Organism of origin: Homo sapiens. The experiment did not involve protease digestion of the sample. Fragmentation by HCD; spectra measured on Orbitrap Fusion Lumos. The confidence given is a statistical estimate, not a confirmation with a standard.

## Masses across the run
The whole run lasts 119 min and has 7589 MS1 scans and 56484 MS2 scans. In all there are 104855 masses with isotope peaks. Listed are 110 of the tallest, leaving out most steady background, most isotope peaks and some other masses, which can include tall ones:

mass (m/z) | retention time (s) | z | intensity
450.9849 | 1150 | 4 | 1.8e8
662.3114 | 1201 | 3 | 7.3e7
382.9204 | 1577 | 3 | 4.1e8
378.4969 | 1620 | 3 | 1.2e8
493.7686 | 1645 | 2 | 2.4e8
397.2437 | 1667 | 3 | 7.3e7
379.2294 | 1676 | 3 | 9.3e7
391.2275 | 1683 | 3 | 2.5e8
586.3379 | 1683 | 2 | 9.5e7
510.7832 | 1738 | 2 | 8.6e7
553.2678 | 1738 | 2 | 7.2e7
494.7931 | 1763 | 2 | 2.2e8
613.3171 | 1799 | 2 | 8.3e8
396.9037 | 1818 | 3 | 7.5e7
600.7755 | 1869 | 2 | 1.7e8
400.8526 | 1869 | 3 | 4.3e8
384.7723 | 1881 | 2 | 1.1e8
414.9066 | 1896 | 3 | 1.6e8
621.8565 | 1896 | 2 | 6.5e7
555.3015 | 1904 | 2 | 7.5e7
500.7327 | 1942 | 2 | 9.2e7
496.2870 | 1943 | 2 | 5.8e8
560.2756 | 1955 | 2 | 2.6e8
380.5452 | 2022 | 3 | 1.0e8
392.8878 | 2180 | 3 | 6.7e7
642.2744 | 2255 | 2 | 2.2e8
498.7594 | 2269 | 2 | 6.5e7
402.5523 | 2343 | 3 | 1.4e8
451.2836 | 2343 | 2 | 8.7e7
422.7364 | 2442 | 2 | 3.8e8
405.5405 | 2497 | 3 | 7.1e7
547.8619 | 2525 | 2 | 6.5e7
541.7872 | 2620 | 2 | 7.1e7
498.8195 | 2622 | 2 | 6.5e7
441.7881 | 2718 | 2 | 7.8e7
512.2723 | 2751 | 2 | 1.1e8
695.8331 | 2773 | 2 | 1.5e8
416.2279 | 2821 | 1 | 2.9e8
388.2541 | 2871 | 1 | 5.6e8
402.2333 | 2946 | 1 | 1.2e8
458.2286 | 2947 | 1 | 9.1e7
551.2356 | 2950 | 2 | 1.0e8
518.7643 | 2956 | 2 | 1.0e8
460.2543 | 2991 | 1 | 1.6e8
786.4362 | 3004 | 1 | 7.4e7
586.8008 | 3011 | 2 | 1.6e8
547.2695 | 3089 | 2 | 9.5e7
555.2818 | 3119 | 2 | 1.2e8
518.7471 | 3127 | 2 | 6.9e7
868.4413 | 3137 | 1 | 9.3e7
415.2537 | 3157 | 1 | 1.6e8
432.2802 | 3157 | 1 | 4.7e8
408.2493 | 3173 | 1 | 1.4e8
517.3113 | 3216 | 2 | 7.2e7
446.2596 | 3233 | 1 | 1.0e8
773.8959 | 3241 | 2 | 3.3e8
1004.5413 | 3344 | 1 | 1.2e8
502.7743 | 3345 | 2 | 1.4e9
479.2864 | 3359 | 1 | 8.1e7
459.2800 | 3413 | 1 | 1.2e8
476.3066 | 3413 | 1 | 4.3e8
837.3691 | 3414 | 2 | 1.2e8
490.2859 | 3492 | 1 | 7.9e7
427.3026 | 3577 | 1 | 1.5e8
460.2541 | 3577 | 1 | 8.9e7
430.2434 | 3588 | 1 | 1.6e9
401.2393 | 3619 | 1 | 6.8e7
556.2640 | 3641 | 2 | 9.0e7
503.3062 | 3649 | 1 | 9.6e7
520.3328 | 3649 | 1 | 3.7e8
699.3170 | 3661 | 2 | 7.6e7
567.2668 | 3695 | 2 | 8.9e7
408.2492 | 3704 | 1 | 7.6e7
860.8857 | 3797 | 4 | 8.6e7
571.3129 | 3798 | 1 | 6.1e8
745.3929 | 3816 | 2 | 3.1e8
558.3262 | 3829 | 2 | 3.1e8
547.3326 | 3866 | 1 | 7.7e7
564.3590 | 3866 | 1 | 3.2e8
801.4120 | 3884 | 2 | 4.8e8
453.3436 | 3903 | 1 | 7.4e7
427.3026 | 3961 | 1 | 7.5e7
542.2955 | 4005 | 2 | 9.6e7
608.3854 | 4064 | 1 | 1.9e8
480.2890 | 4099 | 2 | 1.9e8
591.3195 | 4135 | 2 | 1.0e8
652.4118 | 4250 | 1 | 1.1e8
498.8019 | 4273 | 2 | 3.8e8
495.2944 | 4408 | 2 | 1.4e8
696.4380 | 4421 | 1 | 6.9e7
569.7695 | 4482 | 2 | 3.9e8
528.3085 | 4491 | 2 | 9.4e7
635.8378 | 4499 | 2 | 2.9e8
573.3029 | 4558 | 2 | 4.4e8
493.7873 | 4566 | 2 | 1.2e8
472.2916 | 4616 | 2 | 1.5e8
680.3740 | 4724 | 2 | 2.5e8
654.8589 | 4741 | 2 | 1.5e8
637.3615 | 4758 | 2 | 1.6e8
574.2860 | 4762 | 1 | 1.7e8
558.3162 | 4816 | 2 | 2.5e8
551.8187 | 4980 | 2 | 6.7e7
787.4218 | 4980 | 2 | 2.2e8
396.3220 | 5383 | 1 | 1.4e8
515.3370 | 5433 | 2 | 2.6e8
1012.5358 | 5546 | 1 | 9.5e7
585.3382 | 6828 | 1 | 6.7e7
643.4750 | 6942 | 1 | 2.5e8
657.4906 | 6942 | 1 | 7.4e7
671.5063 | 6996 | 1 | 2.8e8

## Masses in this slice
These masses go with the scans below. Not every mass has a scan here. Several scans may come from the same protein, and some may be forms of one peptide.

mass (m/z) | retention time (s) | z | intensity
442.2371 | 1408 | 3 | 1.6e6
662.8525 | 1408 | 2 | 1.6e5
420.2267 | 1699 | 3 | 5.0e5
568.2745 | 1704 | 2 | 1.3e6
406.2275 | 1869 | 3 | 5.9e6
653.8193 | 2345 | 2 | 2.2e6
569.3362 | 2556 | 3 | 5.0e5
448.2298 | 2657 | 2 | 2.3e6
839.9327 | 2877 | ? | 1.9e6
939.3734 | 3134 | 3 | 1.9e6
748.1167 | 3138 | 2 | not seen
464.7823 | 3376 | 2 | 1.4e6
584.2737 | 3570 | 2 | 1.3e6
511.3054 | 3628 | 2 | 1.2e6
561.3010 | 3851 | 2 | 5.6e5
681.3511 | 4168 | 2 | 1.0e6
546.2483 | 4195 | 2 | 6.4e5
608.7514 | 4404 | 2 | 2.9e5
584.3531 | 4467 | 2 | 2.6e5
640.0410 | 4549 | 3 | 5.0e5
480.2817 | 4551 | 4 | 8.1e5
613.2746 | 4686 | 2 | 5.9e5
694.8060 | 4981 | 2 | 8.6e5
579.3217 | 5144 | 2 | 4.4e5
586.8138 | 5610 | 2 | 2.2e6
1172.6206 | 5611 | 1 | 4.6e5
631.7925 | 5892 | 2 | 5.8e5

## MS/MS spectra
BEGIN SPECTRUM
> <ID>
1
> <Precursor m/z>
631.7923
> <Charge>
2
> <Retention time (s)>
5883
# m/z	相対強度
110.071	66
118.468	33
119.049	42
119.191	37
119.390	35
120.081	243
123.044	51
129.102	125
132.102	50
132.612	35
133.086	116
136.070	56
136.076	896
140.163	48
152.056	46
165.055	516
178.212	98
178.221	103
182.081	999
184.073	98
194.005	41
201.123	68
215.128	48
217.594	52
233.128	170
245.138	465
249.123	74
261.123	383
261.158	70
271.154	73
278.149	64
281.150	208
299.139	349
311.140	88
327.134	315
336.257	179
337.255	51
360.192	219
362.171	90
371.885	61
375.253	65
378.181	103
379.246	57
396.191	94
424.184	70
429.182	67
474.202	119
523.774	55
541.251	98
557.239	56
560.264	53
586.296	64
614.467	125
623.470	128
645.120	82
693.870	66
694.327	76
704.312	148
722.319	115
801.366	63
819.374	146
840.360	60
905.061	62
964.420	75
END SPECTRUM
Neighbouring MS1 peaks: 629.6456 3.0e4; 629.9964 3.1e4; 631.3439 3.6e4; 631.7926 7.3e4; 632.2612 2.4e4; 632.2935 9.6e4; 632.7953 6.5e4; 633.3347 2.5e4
Peaks accounted for:
| m/z | ion |
|---|---|
| 120.081 | immonium F |
| 136.076 | immonium Y |
| 182.081 | y1 |
| 233.128 | int. PY-28 |
| 249.123 | int. FT |
| 261.123 | int. PY |
| 281.150 | y2 |
| 299.139 | a2 |
| 311.140 | int. YF |
| 327.134 | b2 |
| 360.192 | int. PYV |
| 362.171 | int. TPY |
| 378.181 | int. FFT-18 |
| 396.191 | int. FFT |
| 474.202 | b3 |
| 694.327 | a5 |
| 704.312 | b5-18 |
| 722.319 | b5 |
| 801.366 | b6-18 |
| 819.374 | b6 |
| 964.420 | b7-18 |
Proposed peptide: YYFFTPYVY
Assignment confidence: 0.99
From: Lathosterol oxidase (SC5D, O75845)

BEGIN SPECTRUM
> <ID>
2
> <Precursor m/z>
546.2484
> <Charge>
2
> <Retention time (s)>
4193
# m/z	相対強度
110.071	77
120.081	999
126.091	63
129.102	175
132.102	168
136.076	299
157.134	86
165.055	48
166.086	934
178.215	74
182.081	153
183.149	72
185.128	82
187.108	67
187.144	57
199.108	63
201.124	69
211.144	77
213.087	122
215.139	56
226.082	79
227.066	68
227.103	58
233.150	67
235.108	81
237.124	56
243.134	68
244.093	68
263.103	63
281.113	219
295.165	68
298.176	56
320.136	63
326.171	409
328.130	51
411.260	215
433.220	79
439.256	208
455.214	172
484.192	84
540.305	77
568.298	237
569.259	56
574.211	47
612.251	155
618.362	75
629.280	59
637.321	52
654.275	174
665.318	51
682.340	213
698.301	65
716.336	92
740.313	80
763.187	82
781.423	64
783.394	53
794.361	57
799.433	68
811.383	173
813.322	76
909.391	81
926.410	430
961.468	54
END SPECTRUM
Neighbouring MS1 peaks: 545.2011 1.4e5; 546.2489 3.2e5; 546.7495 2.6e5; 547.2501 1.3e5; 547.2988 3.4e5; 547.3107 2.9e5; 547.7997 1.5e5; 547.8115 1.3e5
Peaks accounted for:
| m/z | ion |
|---|---|
| 120.081 | immonium F |
| 166.086 | y1 |
| 183.149 | a2 |
| 211.144 | b2 |
| 213.087 | int. PD |
| 215.139 | int. IE-28 |
| 226.082 | int. EN-18 |
| 243.134 | int. IE |
| 244.093 | int. EN |
| 263.103 | y2-18 |
| 281.113 | y2 |
| 298.176 | a3 |
| 326.171 | b3 |
| 411.260 | a4 |
| 439.256 | b4 |
| 455.214 | int. PDIE |
| 540.305 | a5 |
| 568.298 | b5 |
| 569.259 | int. PDIEN |
| 665.318 | b6-17 |
| 682.340 | b6 |
| 698.301 | int. PDIENE |
| 783.394 | a7 |
| 794.361 | b7-17 |
| 811.383 | b7 |
| 909.391 | b8-17 |
| 926.410 | b8 |
Proposed peptide: LPDIENEDF
Assignment confidence: 0.98
From: Glioma pathogenesis-related protein 1 (GLIPR1, P48060)

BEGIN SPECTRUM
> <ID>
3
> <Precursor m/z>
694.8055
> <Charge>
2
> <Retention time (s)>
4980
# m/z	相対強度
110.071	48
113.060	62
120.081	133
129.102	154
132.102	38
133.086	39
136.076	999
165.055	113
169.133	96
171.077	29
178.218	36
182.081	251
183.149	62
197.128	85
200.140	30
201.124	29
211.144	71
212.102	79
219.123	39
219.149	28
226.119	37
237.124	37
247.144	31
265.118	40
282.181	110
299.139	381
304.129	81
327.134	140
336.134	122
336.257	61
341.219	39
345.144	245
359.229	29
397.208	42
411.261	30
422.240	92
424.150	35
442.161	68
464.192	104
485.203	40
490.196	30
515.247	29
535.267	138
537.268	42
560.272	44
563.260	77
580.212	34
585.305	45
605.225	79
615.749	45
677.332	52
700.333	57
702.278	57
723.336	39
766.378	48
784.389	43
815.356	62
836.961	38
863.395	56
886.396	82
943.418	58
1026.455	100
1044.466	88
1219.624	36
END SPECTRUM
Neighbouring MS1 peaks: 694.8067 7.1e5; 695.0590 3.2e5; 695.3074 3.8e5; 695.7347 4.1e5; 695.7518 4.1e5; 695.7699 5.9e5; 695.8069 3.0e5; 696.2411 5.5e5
Peaks accounted for:
| m/z | ion |
|---|---|
| 136.076 | immonium Y |
| 182.081 | y1 |
| 183.149 | int. PL-28 |
| 211.144 | int. PL |
| 237.124 | int. TY-28 |
| 265.118 | int. TY |
| 282.181 | int. PLA |
| 299.139 | a2 |
| 327.134 | b2 |
| 345.144 | y2 |
| 397.208 | int. DPLA |
| 442.161 | int. YYD |
| 485.203 | y4-18 |
| 490.196 | b3 |
| 605.225 | b4 |
| 702.278 | b5 |
| 766.378 | y7-18 |
| 784.389 | y7 |
| 815.356 | b6 |
| 886.396 | b7 |
| 943.418 | b8 |
| 1026.455 | b9-18 |
| 1044.466 | b9 |
Proposed peptide: YYYDPLAGTYY
Assignment confidence: 0.99
From: RNA-binding protein 6 (RBM6, P78332)

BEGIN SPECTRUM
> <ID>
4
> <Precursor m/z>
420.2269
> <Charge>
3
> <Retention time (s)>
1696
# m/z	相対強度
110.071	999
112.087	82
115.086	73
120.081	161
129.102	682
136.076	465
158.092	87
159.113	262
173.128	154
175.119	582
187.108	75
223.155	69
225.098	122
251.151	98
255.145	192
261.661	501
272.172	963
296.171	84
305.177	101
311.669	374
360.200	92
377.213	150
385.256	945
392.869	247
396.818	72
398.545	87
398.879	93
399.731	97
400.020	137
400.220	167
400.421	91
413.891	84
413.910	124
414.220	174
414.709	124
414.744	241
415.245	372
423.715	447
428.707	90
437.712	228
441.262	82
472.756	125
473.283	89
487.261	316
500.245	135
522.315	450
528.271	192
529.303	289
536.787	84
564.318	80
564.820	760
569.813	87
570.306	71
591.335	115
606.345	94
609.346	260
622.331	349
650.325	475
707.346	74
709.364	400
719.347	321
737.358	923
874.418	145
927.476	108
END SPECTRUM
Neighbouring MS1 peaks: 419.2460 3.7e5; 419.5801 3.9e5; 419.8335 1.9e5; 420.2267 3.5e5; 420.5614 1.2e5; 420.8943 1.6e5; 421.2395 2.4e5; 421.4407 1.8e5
Peaks accounted for:
| m/z | ion |
|---|---|
| 110.071 | immonium H |
| 112.087 | immonium R-17 |
| 136.076 | immonium Y |
| 158.092 | y1-17 |
| 159.113 | a2 |
| 175.119 | y1 |
| 187.108 | b2 |
| 223.155 | int. HL-28 |
| 225.098 | int. SH |
| 251.151 | int. HL |
| 255.145 | y2-17 |
| 261.661 | y4^2 |
| 272.172 | y2 |
| 296.171 | y5-18^2 |
| 305.177 | y5^2 |
| 385.256 | y3 |
| 414.220 | precursor-18^3 |
| 428.707 | b8-18^2 |
| 437.712 | b8^2 |
| 487.261 | b5 |
| 522.315 | y4 |
| 528.271 | y9-17^2 |
| 536.787 | y9^2 |
| 591.335 | y5-18 |
| 609.346 | y5 |
| 622.331 | a6 |
| 650.325 | b6 |
| 709.364 | a7 |
| 719.347 | b7-18 |
| 737.358 | b7 |
| 874.418 | b8 |
Proposed peptide: SVRSGYSHLPR
Assignment confidence: 0.99
From: Inactive rhomboid protein 2 (RHBDF2, Q6PJF5)

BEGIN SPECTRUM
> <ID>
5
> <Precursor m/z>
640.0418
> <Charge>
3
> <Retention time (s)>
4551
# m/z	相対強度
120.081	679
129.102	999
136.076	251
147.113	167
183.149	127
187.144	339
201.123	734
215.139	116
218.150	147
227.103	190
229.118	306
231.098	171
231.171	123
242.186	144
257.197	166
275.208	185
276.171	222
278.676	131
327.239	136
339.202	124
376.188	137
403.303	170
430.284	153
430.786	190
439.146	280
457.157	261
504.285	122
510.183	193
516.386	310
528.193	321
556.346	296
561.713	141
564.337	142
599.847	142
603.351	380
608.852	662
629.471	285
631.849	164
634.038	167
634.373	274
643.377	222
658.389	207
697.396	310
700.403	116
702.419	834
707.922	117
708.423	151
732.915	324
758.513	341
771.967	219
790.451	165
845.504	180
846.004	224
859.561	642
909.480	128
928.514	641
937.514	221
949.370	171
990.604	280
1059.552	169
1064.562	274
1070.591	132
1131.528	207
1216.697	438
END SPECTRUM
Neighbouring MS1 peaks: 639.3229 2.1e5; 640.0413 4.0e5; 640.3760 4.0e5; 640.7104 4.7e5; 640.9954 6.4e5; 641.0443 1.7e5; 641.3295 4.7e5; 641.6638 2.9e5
Peaks accounted for:
| m/z | ion |
|---|---|
| 120.081 | immonium F |
| 129.102 | y1-18 |
| 147.113 | y1 |
| 201.123 | a2 |
| 227.103 | int. PE |
| 229.118 | b2 |
| 231.098 | int. TE |
| 242.186 | int. LK |
| 257.197 | y2-18 |
| 275.208 | y2 |
| 276.171 | int. FK |
| 327.239 | int. KVV |
| 376.188 | b3 |
| 403.303 | y3 |
| 430.284 | y7^2 |
| 504.285 | b4 |
| 516.386 | y4 |
| 599.847 | y10-18^2 |
| 603.351 | b5 |
| 608.852 | y10^2 |
| 629.471 | y5 |
| 634.038 | precursor-18^3 |
| 634.373 | precursor-18^3+i |
| 658.389 | y11^2 |
| 702.419 | b6 |
| 707.922 | y12^2 |
| 708.423 | y12^2+i |
| 758.513 | y6 |
| 771.967 | y13^2 |
| 845.504 | y14^2 |
| 846.004 | y14^2+i |
| 859.561 | y7 |
| 928.514 | b8 |
| 990.604 | y8 |
| 1059.552 | b9 |
| 1216.697 | y10 |
Proposed peptide: DLFKVVPEMTEILKKK
Assignment confidence: 0.99
From: Electron transfer flavoprotein subunit alpha, mitochondrial (ETFA, P13804)

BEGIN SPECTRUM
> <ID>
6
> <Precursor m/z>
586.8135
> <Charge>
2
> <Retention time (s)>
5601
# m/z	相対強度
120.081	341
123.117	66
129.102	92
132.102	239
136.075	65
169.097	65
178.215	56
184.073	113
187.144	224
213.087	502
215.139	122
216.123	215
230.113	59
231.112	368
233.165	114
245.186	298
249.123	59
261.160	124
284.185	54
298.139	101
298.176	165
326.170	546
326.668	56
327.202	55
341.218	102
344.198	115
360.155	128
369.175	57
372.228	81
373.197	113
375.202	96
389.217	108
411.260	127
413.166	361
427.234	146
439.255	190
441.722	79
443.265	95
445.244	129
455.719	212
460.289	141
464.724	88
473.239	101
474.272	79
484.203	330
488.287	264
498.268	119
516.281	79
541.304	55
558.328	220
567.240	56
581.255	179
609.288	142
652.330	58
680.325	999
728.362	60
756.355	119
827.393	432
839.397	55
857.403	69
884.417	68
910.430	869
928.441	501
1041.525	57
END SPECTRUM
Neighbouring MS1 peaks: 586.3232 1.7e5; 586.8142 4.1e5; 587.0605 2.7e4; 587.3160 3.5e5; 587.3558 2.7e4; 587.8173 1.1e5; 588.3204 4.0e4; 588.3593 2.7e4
Peaks accounted for:
| m/z | ion |
|---|---|
| 120.081 | immonium F |
| 132.102 | y1 |
| 169.097 | b2 |
| 245.186 | y2 |
| 298.139 | int. PAE |
| 344.198 | int. PVF |
| 369.175 | b4 |
| 413.166 | int. PAED |
| 445.244 | int. PVFT |
| 484.203 | b5 |
| 558.328 | int. PVFTI |
| 581.255 | b6 |
| 609.288 | int. PAEDPV |
| 652.330 | a7 |
| 680.325 | b7 |
| 827.393 | b8 |
| 910.430 | b9-18 |
| 928.441 | b9 |
| 1041.525 | b10 |
Proposed peptide: APAEDPVFTIL
Assignment confidence: 0.99
From: UPF0449 protein C19orf25 (C19orf25, Q9UFG5)

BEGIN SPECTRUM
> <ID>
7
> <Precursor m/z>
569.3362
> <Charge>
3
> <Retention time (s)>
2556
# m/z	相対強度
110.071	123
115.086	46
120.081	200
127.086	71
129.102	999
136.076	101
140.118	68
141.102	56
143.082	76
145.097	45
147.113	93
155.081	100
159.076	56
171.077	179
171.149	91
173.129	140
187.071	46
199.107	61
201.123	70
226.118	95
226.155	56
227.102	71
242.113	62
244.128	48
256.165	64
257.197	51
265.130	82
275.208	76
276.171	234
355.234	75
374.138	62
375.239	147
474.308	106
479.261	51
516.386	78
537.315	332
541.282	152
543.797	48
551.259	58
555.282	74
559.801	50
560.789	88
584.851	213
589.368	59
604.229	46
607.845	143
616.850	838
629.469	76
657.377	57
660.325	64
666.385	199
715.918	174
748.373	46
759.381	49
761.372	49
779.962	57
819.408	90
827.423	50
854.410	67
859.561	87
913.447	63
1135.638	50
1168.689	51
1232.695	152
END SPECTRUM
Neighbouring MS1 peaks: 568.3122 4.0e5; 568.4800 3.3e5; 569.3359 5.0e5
Relative to scan 5, this peptide measures about 212.12 Da lighter. Recurring here: that scan's y1, y2, y4, y5 and y7.
Peaks accounted for:
| m/z | ion |
|---|---|
| 120.081 | immonium F |
| 129.102 | y1-18 |
| 147.113 | y1 |
| 257.197 | y2-18 |
| 275.208 | y2 |
| 276.171 | b2 |
| 374.138 | int. PEM(ox) |
| 375.239 | b3 |
| 474.308 | b4 |
| 516.386 | y4 |
| 584.851 | y10-64^2 |
| 604.229 | int. PEM(ox)TE |
| 607.845 | y10-18^2 |
| 616.850 | y10^2 |
| 629.469 | y5 |
| 657.377 | y11-18^2 |
| 666.385 | y11^2 |
| 715.918 | y12^2 |
| 779.962 | y13^2 |
| 859.561 | y7 |
| 1135.638 | y9 |
| 1168.689 | y10-64 |
| 1232.695 | y10 |
Proposed peptide: FKVVPEM(ox)TEILKKK
Assignment confidence: 0.99
From: Electron transfer flavoprotein subunit alpha, mitochondrial (ETFA, P13804)

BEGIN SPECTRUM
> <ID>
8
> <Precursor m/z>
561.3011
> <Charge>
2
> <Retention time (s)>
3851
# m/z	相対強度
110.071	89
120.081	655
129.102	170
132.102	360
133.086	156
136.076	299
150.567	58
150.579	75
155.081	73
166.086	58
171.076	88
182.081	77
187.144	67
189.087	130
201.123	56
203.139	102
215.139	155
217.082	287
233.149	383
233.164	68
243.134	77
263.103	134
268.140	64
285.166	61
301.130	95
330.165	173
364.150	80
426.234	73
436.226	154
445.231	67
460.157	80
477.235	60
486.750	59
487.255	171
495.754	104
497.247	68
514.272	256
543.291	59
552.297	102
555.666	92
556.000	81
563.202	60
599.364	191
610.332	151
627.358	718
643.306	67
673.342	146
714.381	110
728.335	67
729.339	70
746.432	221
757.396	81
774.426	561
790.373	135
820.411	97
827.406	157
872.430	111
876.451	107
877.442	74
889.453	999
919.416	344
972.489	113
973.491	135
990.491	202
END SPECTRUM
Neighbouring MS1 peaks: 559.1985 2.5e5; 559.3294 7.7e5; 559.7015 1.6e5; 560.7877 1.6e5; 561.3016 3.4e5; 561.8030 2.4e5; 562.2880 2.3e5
Peaks accounted for:
| m/z | ion |
|---|---|
| 120.081 | immonium F |
| 132.102 | y1 |
| 189.087 | int. DT-28 |
| 215.139 | y2-18 |
| 217.082 | int. DT |
| 233.149 | y2 |
| 263.103 | int. FD |
| 268.140 | b2-17 |
| 285.166 | b2 |
| 330.165 | y3-18 |
| 364.150 | int. FDT |
| 436.226 | b7-18^2 |
| 445.231 | b7^2 |
| 477.235 | y4-18 |
| 486.750 | b8-18^2 |
| 495.754 | b8^2 |
| 497.247 | b4-17 |
| 514.272 | b4 |
| 552.297 | precursor-18^2 |
| 599.364 | a5 |
| 610.332 | b5-17 |
| 627.358 | b5 |
| 746.432 | a6 |
| 757.396 | b6-17 |
| 774.426 | b6 |
| 820.411 | y7-17 |
| 872.430 | b7-17 |
| 889.453 | b7 |
| 972.489 | b8-18 |
| 973.491 | b8-18+i |
Proposed peptide: QRTQLFDTL
Assignment confidence: 0.99
From: Muskelin (MKLN1, Q9UL63)

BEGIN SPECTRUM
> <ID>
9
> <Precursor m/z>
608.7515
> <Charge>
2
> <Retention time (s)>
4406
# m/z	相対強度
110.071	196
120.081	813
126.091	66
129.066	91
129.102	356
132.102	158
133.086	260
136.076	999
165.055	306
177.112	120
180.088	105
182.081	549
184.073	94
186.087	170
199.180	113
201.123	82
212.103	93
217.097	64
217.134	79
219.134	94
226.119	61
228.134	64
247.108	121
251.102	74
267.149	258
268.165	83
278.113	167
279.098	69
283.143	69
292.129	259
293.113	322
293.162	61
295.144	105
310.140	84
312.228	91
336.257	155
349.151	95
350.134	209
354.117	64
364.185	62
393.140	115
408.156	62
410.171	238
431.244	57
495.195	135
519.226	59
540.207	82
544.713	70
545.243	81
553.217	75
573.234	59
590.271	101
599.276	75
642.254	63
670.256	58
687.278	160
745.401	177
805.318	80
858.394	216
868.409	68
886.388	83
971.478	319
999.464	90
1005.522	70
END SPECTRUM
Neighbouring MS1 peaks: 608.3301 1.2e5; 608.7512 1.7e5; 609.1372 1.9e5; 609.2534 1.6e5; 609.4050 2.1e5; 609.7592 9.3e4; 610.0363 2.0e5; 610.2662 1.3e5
Peaks accounted for:
| m/z | ion |
|---|---|
| 120.081 | immonium F |
| 136.076 | immonium Y |
| 182.081 | y1 |
| 267.149 | a2 |
| 292.129 | y2-18 |
| 293.113 | y2-17 |
| 295.144 | b2 |
| 310.140 | y2 |
| 349.151 | y3-18 |
| 350.134 | y3-17 |
| 393.140 | int. DYN |
| 410.171 | b3 |
| 540.207 | int. FDYN |
| 545.243 | a4 |
| 573.234 | b4 |
| 670.256 | b5-17 |
| 687.278 | b5 |
Proposed peptide: FFDYNYGQY
Assignment confidence: 0.98
From: Lathosterol oxidase (SC5D, O75845)

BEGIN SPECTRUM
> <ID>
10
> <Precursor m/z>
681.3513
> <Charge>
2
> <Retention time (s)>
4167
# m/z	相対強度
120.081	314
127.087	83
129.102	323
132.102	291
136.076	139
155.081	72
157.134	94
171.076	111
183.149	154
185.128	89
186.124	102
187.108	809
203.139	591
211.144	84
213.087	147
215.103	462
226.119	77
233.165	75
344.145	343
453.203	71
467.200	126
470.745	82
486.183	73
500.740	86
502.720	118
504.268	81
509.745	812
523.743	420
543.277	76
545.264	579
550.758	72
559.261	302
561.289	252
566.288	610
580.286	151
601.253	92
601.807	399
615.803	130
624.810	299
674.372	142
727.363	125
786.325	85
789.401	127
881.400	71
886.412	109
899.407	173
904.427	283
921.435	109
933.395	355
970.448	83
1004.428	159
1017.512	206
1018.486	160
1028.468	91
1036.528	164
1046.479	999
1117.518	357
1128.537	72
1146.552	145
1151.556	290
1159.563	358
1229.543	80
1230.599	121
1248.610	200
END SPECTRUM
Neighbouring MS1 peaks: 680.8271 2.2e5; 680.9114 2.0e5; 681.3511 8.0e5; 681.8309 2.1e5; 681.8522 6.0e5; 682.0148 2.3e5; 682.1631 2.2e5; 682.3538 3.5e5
Peaks accounted for:
| m/z | ion |
|---|---|
| 120.081 | immonium F |
| 132.102 | y1 |
| 183.149 | a2 |
| 185.128 | y2-18 |
| 203.139 | y2 |
| 211.144 | b2 |
| 486.183 | int. PDGSE |
| 523.743 | b10^2 |
| 580.286 | b11^2 |
| 615.803 | b12^2 |
| 624.810 | y12^2 |
| 727.363 | b7 |
| 881.400 | b9-18 |
| 899.407 | b9 |
| 1018.486 | a10 |
| 1028.468 | b10-18 |
| 1036.528 | y10 |
| 1046.479 | b10 |
| 1151.556 | y11 |
| 1159.563 | b11 |
| 1230.599 | b12 |
| 1248.610 | y12 |
Proposed peptide: IPDGSEKGDFIAL
Assignment confidence: 0.99
From: Hexokinase-1 (HK1, P19367)

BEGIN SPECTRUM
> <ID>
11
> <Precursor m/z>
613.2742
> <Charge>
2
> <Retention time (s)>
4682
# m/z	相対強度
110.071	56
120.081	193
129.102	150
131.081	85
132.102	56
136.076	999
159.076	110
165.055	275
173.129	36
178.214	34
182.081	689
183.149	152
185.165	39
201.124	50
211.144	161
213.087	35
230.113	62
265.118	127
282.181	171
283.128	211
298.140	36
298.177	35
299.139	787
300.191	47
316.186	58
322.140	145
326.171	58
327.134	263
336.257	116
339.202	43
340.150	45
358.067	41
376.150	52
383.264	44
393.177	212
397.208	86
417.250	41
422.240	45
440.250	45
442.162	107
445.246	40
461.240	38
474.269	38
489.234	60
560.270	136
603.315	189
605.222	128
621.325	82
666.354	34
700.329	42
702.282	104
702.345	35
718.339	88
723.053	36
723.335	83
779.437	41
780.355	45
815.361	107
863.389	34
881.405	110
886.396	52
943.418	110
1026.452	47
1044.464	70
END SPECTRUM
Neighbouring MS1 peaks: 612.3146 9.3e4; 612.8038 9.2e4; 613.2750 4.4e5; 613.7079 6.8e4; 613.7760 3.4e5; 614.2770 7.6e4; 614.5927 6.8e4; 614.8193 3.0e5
Compared with scan 3, this peptide measures about 163.06 Da lighter. Recurring here: scan 3's b2, b4, b5, b6, b7, b8, b9 and y1. Moved by the same mass: scan 3's y7 to 621.325 (y6 here).
Peaks accounted for:
| m/z | ion |
|---|---|
| 131.081 | int. GT-28 |
| 136.076 | immonium Y |
| 159.076 | int. GT |
| 182.081 | y1 |
| 183.149 | int. PL-28 |
| 211.144 | int. PL |
| 213.087 | int. DP |
| 230.113 | int. AGT |
| 265.118 | y2-18 |
| 282.181 | int. PLA |
| 283.128 | y2 |
| 299.139 | a2 |
| 322.140 | y3-18 |
| 326.171 | int. DPL |
| 327.134 | b2 |
| 339.202 | int. PLAG |
| 340.150 | y3 |
| 376.150 | int. YDP |
| 393.177 | y4-18 |
| 397.208 | int. DPLA |
| 440.250 | int. PLAGT |
| 442.162 | int. YYD |
| 489.234 | int. YDPL |
| 603.315 | y6-18 |
| 605.222 | b4 |
| 621.325 | y6 |
| 702.282 | b5 |
| 718.339 | y7-18 |
| 815.361 | b6 |
| 881.405 | y8-18 |
| 886.396 | b7 |
| 943.418 | b8 |
| 1026.452 | b9-18 |
| 1044.464 | b9 |
Proposed peptide: YYYDPLAGTY
Assignment confidence: 0.99
From: RNA-binding protein 6 (RBM6, P78332)

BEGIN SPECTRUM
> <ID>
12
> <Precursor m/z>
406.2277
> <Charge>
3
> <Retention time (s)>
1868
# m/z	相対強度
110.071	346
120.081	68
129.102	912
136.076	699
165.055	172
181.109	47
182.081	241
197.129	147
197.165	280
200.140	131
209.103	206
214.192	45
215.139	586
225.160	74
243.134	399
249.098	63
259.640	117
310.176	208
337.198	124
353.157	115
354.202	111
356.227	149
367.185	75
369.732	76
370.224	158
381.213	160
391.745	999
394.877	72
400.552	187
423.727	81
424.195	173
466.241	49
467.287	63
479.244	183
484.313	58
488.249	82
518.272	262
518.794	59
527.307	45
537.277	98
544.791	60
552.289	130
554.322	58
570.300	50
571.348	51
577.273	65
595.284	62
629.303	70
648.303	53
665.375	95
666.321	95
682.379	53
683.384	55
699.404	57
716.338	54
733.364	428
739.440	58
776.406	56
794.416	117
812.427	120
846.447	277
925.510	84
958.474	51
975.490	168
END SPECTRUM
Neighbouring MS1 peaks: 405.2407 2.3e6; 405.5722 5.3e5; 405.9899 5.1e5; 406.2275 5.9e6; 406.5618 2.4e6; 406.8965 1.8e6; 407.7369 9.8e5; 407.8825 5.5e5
Peaks accounted for:
| m/z | ion |
|---|---|
| 110.071 | immonium H |
| 136.076 | immonium Y |
| 181.109 | int. HA-28 |
| 182.081 | y1 |
| 200.140 | int. AK |
| 209.103 | int. HA |
| 214.192 | a2 |
| 215.139 | int. IE-28 |
| 225.160 | b2-17 |
| 243.134 | int. IE |
| 259.640 | y4^2 |
| 310.176 | y2 |
| 337.198 | int. HAK |
| 353.157 | int. SQH |
| 354.202 | b3-17 |
| 367.185 | y6^2 |
| 381.213 | y3 |
| 400.552 | precursor-17^3 |
| 423.727 | y7^2 |
| 424.195 | int. SQHA |
| 466.241 | int. ISQH |
| 467.287 | b4-17 |
| 479.244 | y8-18^2 |
| 484.313 | b4 |
| 488.249 | y8^2 |
| 518.272 | y4 |
| 544.791 | y9^2 |
| 554.322 | b5-17 |
| 571.348 | b5 |
| 629.303 | y5-17 |
| 682.379 | b6-17 |
| 699.404 | b6 |
| 716.338 | y6-17 |
| 733.364 | y6 |
| 846.447 | y7 |
| 975.490 | y8 |
Proposed peptide: KIEISQHAKY
Assignment confidence: 0.99
From: Large ribosomal subunit protein eL43 (RPL37A, P61513)

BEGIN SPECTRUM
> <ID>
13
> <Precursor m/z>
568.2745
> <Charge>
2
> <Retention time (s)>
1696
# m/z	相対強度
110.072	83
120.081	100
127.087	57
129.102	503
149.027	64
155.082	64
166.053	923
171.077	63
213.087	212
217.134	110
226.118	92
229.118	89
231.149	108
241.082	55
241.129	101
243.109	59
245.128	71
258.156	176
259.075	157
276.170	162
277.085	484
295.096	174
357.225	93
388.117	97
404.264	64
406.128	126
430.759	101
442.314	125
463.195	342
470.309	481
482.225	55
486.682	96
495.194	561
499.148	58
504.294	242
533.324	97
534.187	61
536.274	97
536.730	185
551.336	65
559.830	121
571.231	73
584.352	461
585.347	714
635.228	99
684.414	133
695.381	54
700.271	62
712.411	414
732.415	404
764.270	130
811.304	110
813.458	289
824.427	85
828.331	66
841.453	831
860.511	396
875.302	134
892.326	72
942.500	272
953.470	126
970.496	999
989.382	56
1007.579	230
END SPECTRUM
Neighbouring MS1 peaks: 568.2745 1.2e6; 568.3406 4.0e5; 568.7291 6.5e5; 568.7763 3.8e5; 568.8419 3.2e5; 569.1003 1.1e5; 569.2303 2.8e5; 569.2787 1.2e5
Peaks accounted for:
| m/z | ion |
|---|---|
| 166.053 | y1 |
| 241.129 | b2-17 |
| 243.109 | int. NQ |
| 258.156 | b2 |
| 277.085 | y2-18 |
| 295.096 | y2 |
| 357.225 | b3 |
| 406.128 | y3-18 |
| 442.314 | a4 |
| 470.309 | b4 |
| 534.187 | y4-18 |
| 536.274 | precursor-64^2 |
| 584.352 | b5 |
| 684.414 | a6 |
| 695.381 | b6-17 |
| 712.411 | b6 |
| 813.458 | a7 |
| 824.427 | b7-17 |
| 841.453 | b7 |
| 942.500 | a8 |
| 953.470 | b8-17 |
| 970.496 | b8 |
Proposed peptide: TRVLNQEEM(ox)
Assignment confidence: 0.99
From: Caspase recruitment domain-containing protein 16 (CARD16, Q5EG05)

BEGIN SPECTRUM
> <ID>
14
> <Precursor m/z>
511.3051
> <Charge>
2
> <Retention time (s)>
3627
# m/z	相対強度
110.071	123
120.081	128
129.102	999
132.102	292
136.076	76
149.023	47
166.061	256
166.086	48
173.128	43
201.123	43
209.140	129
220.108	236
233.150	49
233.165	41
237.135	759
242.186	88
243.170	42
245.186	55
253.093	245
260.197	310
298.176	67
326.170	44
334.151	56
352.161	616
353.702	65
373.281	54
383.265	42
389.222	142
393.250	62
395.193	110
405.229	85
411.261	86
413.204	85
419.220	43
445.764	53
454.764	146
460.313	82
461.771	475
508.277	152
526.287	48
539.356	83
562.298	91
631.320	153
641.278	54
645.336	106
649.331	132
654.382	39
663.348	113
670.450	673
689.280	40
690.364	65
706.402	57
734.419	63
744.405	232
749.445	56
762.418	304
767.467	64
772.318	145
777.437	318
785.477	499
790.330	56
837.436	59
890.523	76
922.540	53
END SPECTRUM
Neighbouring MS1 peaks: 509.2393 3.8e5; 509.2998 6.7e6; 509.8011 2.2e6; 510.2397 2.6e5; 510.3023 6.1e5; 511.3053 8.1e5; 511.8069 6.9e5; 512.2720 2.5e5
Peaks accounted for:
| m/z | ion |
|---|---|
| 110.071 | immonium H |
| 132.102 | y1 |
| 173.128 | int. LS-28 |
| 201.123 | int. LS |
| 209.140 | a2 |
| 237.135 | b2 |
| 242.186 | y2-18 |
| 243.170 | y2-17 |
| 253.093 | int. HD |
| 260.197 | y2 |
| 298.176 | int. PLS |
| 326.170 | int. DPL |
| 334.151 | b3-18 |
| 352.161 | b3 |
| 373.281 | y3 |
| 411.261 | int. PLSL |
| 413.204 | int. DPLS |
| 460.313 | y4 |
| 461.771 | y8^2 |
| 539.356 | int. PLSLK |
| 562.298 | b5 |
| 631.320 | b6-18 |
| 649.331 | b6 |
| 670.450 | y6 |
| 734.419 | a7 |
| 744.405 | b7-18 |
| 762.418 | b7 |
| 767.467 | y7-18 |
| 785.477 | y7 |
| 922.540 | y8 |
Proposed peptide: VHDPLSLKL
Assignment confidence: 0.99
From: 2-amino-3-carboxymuconate-6-semialdehyde decarboxylase (ACMSD, Q8TDX5)

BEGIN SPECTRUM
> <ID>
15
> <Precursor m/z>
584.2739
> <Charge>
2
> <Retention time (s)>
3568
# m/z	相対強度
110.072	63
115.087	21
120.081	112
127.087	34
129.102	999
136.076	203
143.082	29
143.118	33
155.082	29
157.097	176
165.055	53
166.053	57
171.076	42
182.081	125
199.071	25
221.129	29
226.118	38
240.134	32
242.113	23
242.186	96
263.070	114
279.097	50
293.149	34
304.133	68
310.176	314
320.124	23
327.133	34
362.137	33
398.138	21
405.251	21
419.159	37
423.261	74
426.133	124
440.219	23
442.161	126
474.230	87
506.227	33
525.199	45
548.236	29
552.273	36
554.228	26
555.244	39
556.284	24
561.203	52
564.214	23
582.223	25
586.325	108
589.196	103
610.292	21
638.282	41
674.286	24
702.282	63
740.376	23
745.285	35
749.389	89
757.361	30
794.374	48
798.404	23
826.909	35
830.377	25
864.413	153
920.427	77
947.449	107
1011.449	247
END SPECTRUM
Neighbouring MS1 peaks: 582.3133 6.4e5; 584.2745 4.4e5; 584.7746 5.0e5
Peaks accounted for:
| m/z | ion |
|---|---|
| 129.102 | a2 |
| 136.076 | immonium Y |
| 157.097 | b2 |
| 182.081 | y1 |
| 240.134 | b3-64 |
| 242.186 | int. LK |
| 263.070 | int. M(ox)D |
| 279.097 | int. DY |
| 293.149 | y2-17 |
| 304.133 | b3 |
| 310.176 | y2 |
| 327.133 | int. YY |
| 362.137 | int. VM(ox)D |
| 405.251 | y3-18 |
| 419.159 | b4 |
| 423.261 | y3 |
| 426.133 | int. M(ox)DY |
| 440.219 | int. YYL |
| 442.161 | int. DYY |
| 474.230 | y7-64^2 |
| 506.227 | y7^2 |
| 525.199 | int. VM(ox)DY |
| 552.273 | precursor-64^2 |
| 554.228 | a5 |
| 555.244 | int. DYYL |
| 564.214 | b5-18 |
| 582.223 | b5 |
| 586.325 | y4 |
| 589.196 | int. M(ox)DYY |
| 745.285 | b6 |
| 749.389 | y5 |
| 794.374 | b7-64 |
| 864.413 | y6 |
| 947.449 | y7-64 |
| 1011.449 | y7 |
Proposed peptide: GVM(ox)DYYLKY
Assignment confidence: 0.99
From: Zinc finger and BTB domain-containing protein 7A (ZBTB7A, O95365)

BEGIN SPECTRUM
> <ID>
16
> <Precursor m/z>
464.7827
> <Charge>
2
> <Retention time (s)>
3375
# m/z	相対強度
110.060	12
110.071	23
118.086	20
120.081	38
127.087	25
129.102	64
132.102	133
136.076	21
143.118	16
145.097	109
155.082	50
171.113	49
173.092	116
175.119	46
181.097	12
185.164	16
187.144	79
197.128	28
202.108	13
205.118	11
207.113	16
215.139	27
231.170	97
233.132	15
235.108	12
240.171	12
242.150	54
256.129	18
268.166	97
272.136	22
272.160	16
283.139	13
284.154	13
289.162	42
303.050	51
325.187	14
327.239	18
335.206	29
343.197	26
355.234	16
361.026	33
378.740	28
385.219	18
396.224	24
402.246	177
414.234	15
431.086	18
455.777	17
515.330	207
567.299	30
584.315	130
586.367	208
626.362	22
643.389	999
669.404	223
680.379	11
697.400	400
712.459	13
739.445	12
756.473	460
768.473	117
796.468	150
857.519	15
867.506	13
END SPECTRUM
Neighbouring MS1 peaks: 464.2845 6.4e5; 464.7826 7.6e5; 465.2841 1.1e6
Peaks accounted for:
| m/z | ion |
|---|---|
| 143.118 | int. LG-28 |
| 145.097 | a2 |
| 155.082 | b2-18 |
| 171.113 | int. LG |
| 173.092 | b2 |
| 175.119 | y1 |
| 187.144 | int. TL-28 |
| 197.128 | int. TL-18 |
| 215.139 | int. TL |
| 242.150 | int. LGA |
| 268.166 | b3-18 |
| 272.136 | y2-17 |
| 272.160 | int. TLG |
| 289.162 | y2 |
| 325.187 | b4-18 |
| 343.197 | b4 |
| 355.234 | int. LGAI |
| 378.740 | y7^2 |
| 385.219 | y3-17 |
| 396.224 | b5-18 |
| 402.246 | y3 |
| 414.234 | b5 |
| 455.777 | precursor-18^2 |
| 515.330 | y4 |
| 586.367 | y5 |
| 626.362 | y6-17 |
| 643.389 | y6 |
| 739.445 | y7-17 |
| 756.473 | y7 |
| 857.519 | y8 |
Proposed peptide: ATLGAILNR
Assignment confidence: 0.99
From: Hexokinase-1 (HK1, P19367)

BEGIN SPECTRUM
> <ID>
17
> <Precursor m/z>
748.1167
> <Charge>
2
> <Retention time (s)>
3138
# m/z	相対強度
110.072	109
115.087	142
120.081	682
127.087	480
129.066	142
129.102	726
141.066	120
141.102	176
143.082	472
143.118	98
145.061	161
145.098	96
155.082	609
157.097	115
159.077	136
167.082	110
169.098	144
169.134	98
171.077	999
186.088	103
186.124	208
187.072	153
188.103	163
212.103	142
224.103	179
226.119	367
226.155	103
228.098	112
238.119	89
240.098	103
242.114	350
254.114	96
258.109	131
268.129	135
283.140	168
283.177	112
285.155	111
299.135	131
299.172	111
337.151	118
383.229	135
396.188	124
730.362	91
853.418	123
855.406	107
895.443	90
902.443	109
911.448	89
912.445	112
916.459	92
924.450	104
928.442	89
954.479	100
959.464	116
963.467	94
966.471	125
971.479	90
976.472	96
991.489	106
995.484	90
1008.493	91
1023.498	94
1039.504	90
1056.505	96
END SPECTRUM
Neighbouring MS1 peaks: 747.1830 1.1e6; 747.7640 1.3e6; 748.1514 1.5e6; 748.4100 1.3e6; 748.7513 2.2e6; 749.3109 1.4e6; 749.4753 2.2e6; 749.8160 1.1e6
Peaks accounted for: no ion series assigned
Proposed peptide: no reliable match

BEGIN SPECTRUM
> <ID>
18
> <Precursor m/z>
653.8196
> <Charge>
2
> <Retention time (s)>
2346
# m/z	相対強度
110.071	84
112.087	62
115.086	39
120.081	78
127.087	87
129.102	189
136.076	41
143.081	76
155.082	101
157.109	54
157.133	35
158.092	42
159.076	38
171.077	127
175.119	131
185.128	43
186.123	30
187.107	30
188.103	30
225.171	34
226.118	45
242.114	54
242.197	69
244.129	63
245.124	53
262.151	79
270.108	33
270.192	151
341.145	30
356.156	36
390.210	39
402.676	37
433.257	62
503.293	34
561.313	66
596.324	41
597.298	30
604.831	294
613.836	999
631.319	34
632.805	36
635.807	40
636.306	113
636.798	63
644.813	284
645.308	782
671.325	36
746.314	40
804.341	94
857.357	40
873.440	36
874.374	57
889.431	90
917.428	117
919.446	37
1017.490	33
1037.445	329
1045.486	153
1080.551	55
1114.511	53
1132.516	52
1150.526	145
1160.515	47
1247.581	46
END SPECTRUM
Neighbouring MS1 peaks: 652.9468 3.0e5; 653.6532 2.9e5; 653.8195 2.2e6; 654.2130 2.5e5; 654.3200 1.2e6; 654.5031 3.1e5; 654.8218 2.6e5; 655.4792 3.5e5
Peaks accounted for: no ion series assigned
Proposed peptide: no confident match

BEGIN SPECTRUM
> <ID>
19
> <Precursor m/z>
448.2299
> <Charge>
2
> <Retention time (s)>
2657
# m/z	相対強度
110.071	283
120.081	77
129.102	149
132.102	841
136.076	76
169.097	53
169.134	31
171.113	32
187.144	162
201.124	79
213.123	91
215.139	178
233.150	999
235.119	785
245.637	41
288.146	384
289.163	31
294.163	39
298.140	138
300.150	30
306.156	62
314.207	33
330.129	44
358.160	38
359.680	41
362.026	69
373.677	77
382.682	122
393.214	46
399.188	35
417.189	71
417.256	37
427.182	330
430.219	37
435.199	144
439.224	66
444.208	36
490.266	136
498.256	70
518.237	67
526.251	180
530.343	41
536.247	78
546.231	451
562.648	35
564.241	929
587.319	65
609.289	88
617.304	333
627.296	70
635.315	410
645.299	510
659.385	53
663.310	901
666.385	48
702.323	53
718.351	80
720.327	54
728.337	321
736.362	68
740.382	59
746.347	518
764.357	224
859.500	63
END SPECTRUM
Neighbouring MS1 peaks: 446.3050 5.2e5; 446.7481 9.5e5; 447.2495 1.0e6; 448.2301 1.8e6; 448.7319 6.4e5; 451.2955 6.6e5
Peaks accounted for:
| m/z | ion |
|---|---|
| 110.071 | immonium H |
| 132.102 | y1 |
| 169.097 | int. PA |
| 201.124 | int. VT |
| 215.139 | y2-18 |
| 233.150 | y2 |
| 235.119 | b2 |
| 288.146 | b3-18 |
| 298.140 | int. PAE |
| 306.156 | b3 |
| 314.207 | y3-18 |
| 330.129 | int. AEE |
| 358.160 | int. EEV |
| 373.677 | b7-18^2 |
| 382.682 | b7^2 |
| 417.189 | b4-18 |
| 427.182 | int. PAEE |
| 435.199 | b4 |
| 439.224 | precursor-18^2 |
| 526.251 | int. PAEEV |
| 536.247 | a5 |
| 546.231 | b5-18 |
| 564.241 | b5 |
| 627.296 | int. PAEEVT |
| 635.315 | a6 |
| 645.299 | b6-18 |
| 663.310 | b6 |
| 736.362 | a7 |
| 740.382 | y7-18 |
| 746.347 | b7-18 |
| 764.357 | b7 |
Proposed peptide: HPAEEVTL
Assignment confidence: 0.99
From: Zinc finger protein 366 (ZNF366, Q8N895)

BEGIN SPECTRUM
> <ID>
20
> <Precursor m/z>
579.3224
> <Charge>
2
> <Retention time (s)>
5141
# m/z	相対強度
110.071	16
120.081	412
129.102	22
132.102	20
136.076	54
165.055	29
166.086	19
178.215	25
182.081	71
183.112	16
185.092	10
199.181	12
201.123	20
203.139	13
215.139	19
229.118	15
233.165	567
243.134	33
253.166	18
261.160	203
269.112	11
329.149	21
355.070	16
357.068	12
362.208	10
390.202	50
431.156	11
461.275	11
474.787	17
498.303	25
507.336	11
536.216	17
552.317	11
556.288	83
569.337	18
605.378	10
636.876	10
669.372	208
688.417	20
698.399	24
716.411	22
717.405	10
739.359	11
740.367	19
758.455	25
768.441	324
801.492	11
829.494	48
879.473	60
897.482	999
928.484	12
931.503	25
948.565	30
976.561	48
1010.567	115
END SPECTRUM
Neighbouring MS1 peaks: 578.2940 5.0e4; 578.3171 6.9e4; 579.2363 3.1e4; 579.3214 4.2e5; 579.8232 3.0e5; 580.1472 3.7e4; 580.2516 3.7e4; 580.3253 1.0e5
Peaks accounted for:
| m/z | ion |
|---|---|
| 120.081 | immonium F |
| 136.076 | immonium Y |
| 182.081 | y1 |
| 201.123 | int. EV-28 |
| 215.139 | int. LE-28 |
| 229.118 | int. EV |
| 233.165 | a2 |
| 243.134 | int. LE |
| 261.160 | b2 |
| 329.149 | y2 |
| 362.208 | a3 |
| 390.202 | b3 |
| 498.303 | int. EVIR |
| 556.288 | y4 |
| 669.372 | y5 |
| 758.455 | b6 |
| 768.441 | y6 |
| 801.492 | a7 |
| 829.494 | b7 |
| 879.473 | y7-18 |
| 897.482 | y7 |
| 948.565 | a8 |
| 976.561 | b8 |
| 1010.567 | y8 |
Proposed peptide: FLEVIRAFY
Assignment confidence: 0.99
From: Protein DOP1B (DOP1B, Q9Y3R5)

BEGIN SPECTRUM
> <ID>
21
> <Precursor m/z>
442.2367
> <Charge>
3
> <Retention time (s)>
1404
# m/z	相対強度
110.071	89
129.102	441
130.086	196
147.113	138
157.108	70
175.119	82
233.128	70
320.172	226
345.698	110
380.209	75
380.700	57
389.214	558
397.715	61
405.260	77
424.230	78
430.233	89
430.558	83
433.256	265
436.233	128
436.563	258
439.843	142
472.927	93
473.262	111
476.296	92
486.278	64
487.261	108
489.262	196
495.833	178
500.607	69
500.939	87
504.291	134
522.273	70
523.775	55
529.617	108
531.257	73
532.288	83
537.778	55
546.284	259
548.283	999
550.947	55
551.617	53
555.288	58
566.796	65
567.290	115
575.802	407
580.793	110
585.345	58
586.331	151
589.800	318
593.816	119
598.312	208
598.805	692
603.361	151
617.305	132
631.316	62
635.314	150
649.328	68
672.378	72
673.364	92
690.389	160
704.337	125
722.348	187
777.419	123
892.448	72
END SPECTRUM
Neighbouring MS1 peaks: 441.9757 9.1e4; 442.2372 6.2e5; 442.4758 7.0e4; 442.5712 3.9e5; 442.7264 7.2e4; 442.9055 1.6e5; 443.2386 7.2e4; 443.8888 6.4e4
Peaks accounted for:
| m/z | ion |
|---|---|
| 129.102 | y1-18 |
| 130.086 | y1-17 |
| 147.113 | y1 |
| 320.172 | b2 |
| 345.698 | y6^2 |
| 380.209 | y7-18^2 |
| 380.700 | y7-17^2 |
| 389.214 | y7^2 |
| 405.260 | a3 |
| 433.256 | b3 |
| 436.233 | precursor-18^3 |
| 436.563 | precursor-17^3 |
| 486.278 | y4-18 |
| 487.261 | y4-17 |
| 489.262 | b8^2 |
| 504.291 | y4 |
| 531.257 | b4-17 |
| 546.284 | b9^2 |
| 548.283 | b4 |
| 575.802 | y10-18^2 |
| 580.793 | b10-18^2 |
| 585.345 | y5-18 |
| 586.331 | y5-17 |
| 589.800 | b10^2 |
| 603.361 | y5 |
| 617.305 | b5-18 |
| 635.314 | b5 |
| 672.378 | y6-18 |
| 673.364 | y6-17 |
| 690.389 | y6 |
| 704.337 | b6-18 |
| 722.348 | b6 |
| 777.419 | y7 |
| 892.448 | y8 |
Proposed peptide: RYLDSSVRNSK
Assignment confidence: 0.99
From: Muskelin (MKLN1, Q9UL63)

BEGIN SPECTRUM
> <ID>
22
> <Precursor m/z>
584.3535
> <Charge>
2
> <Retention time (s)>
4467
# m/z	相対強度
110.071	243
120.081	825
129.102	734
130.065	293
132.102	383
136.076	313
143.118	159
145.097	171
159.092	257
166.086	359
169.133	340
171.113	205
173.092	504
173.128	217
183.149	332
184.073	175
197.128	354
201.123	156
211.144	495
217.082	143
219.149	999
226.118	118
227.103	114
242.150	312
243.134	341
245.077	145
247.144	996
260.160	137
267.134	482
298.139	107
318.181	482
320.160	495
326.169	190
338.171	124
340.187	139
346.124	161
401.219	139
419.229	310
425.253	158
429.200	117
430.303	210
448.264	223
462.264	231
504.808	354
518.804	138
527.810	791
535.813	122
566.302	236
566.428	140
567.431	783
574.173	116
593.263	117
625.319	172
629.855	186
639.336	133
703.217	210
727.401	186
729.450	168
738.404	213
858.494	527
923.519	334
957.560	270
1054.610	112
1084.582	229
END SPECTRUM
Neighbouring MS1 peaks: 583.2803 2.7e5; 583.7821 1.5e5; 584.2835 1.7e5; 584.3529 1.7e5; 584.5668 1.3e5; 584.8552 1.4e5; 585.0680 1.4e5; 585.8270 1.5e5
Peaks accounted for:
| m/z | ion |
|---|---|
| 132.102 | y1 |
| 183.149 | a2 |
| 211.144 | b2 |
| 326.169 | int. PVE |
| 429.200 | int. VEEA |
| 430.303 | y4 |
| 462.264 | b9^2 |
| 518.804 | b10^2 |
| 527.810 | y10^2 |
| 625.319 | int. PVEEAV |
| 639.336 | b6 |
| 729.450 | y7 |
| 738.404 | b7 |
| 858.494 | y8 |
| 923.519 | b9 |
| 957.560 | y9 |
| 1054.610 | y10 |
Proposed peptide: LPVEEAVKGIL
Assignment confidence: 0.99
From: COP9 signalosome complex subunit 8 (COPS8, Q99627)

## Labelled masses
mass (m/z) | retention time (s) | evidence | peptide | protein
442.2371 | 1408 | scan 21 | RYLDSSVRNSK | MKLN1
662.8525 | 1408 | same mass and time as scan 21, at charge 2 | RYLDSSVRNSK | MKLN1
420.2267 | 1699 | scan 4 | SVRSGYSHLPR | RHBDF2
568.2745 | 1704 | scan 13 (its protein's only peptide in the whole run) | TRVLNQEEM(ox) | CARD16 (rests on one peptide)
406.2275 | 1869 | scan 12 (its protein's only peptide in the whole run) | KIEISQHAKY | RPL37A (rests on one peptide)
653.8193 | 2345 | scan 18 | unknown | -
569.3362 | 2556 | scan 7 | FKVVPEM(ox)TEILKKK | ETFA
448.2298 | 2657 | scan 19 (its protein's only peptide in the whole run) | HPAEEVTL | ZNF366 (rests on one peptide)
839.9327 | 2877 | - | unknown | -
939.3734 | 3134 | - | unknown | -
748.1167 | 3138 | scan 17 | unknown | -
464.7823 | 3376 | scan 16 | ATLGAILNR | HK1
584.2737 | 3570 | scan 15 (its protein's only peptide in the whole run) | GVM(ox)DYYLKY | ZBTB7A (rests on one peptide)
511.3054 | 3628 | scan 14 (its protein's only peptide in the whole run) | VHDPLSLKL | ACMSD (rests on one peptide)
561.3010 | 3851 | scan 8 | QRTQLFDTL | MKLN1
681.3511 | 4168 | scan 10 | IPDGSEKGDFIAL | HK1
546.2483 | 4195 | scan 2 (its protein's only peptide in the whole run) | LPDIENEDF | GLIPR1 (rests on one peptide)
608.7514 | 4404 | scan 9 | FFDYNYGQY | SC5D
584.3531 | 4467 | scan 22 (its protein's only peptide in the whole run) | LPVEEAVKGIL | COPS8 (rests on one peptide)
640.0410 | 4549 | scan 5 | DLFKVVPEMTEILKKK | ETFA
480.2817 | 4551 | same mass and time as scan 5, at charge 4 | DLFKVVPEMTEILKKK | ETFA
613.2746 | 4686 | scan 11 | YYYDPLAGTY | RBM6
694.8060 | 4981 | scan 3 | YYYDPLAGTYY | RBM6
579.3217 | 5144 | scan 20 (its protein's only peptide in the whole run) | FLEVIRAFY | DOP1B (rests on one peptide)
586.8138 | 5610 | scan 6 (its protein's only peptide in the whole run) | APAEDPVFTIL | C19orf25 (rests on one peptide)
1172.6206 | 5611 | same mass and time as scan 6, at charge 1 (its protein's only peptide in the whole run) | APAEDPVFTIL | C19orf25 (rests on one peptide)
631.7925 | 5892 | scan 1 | YYFFTPYVY | SC5D

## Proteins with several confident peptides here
- Scans 1 and 9: 2 peptides of Lathosterol oxidase (SC5D, O75845). These scans cover residues 10-18 and 235-243 of its 299 residues.
- Scans 3 and 11: 2 peptides of RNA-binding protein 6 (RBM6, P78332). These scans cover residues 798-808 of its 1123 residues.
- Scans 5 and 7: 2 peptides of Electron transfer flavoprotein subunit alpha, mitochondrial (ETFA, P13804). These scans cover residues 318-333 of its 333 residues.
- Scans 8 and 21: 2 peptides of Muskelin (MKLN1, Q9UL63). These scans cover residues 345-355 and 706-714 of its 735 residues.
- Scans 10 and 16: 2 peptides of Hexokinase-1 (HK1, P19367). These scans cover residues 71-83 and 388-396 of its 917 residues.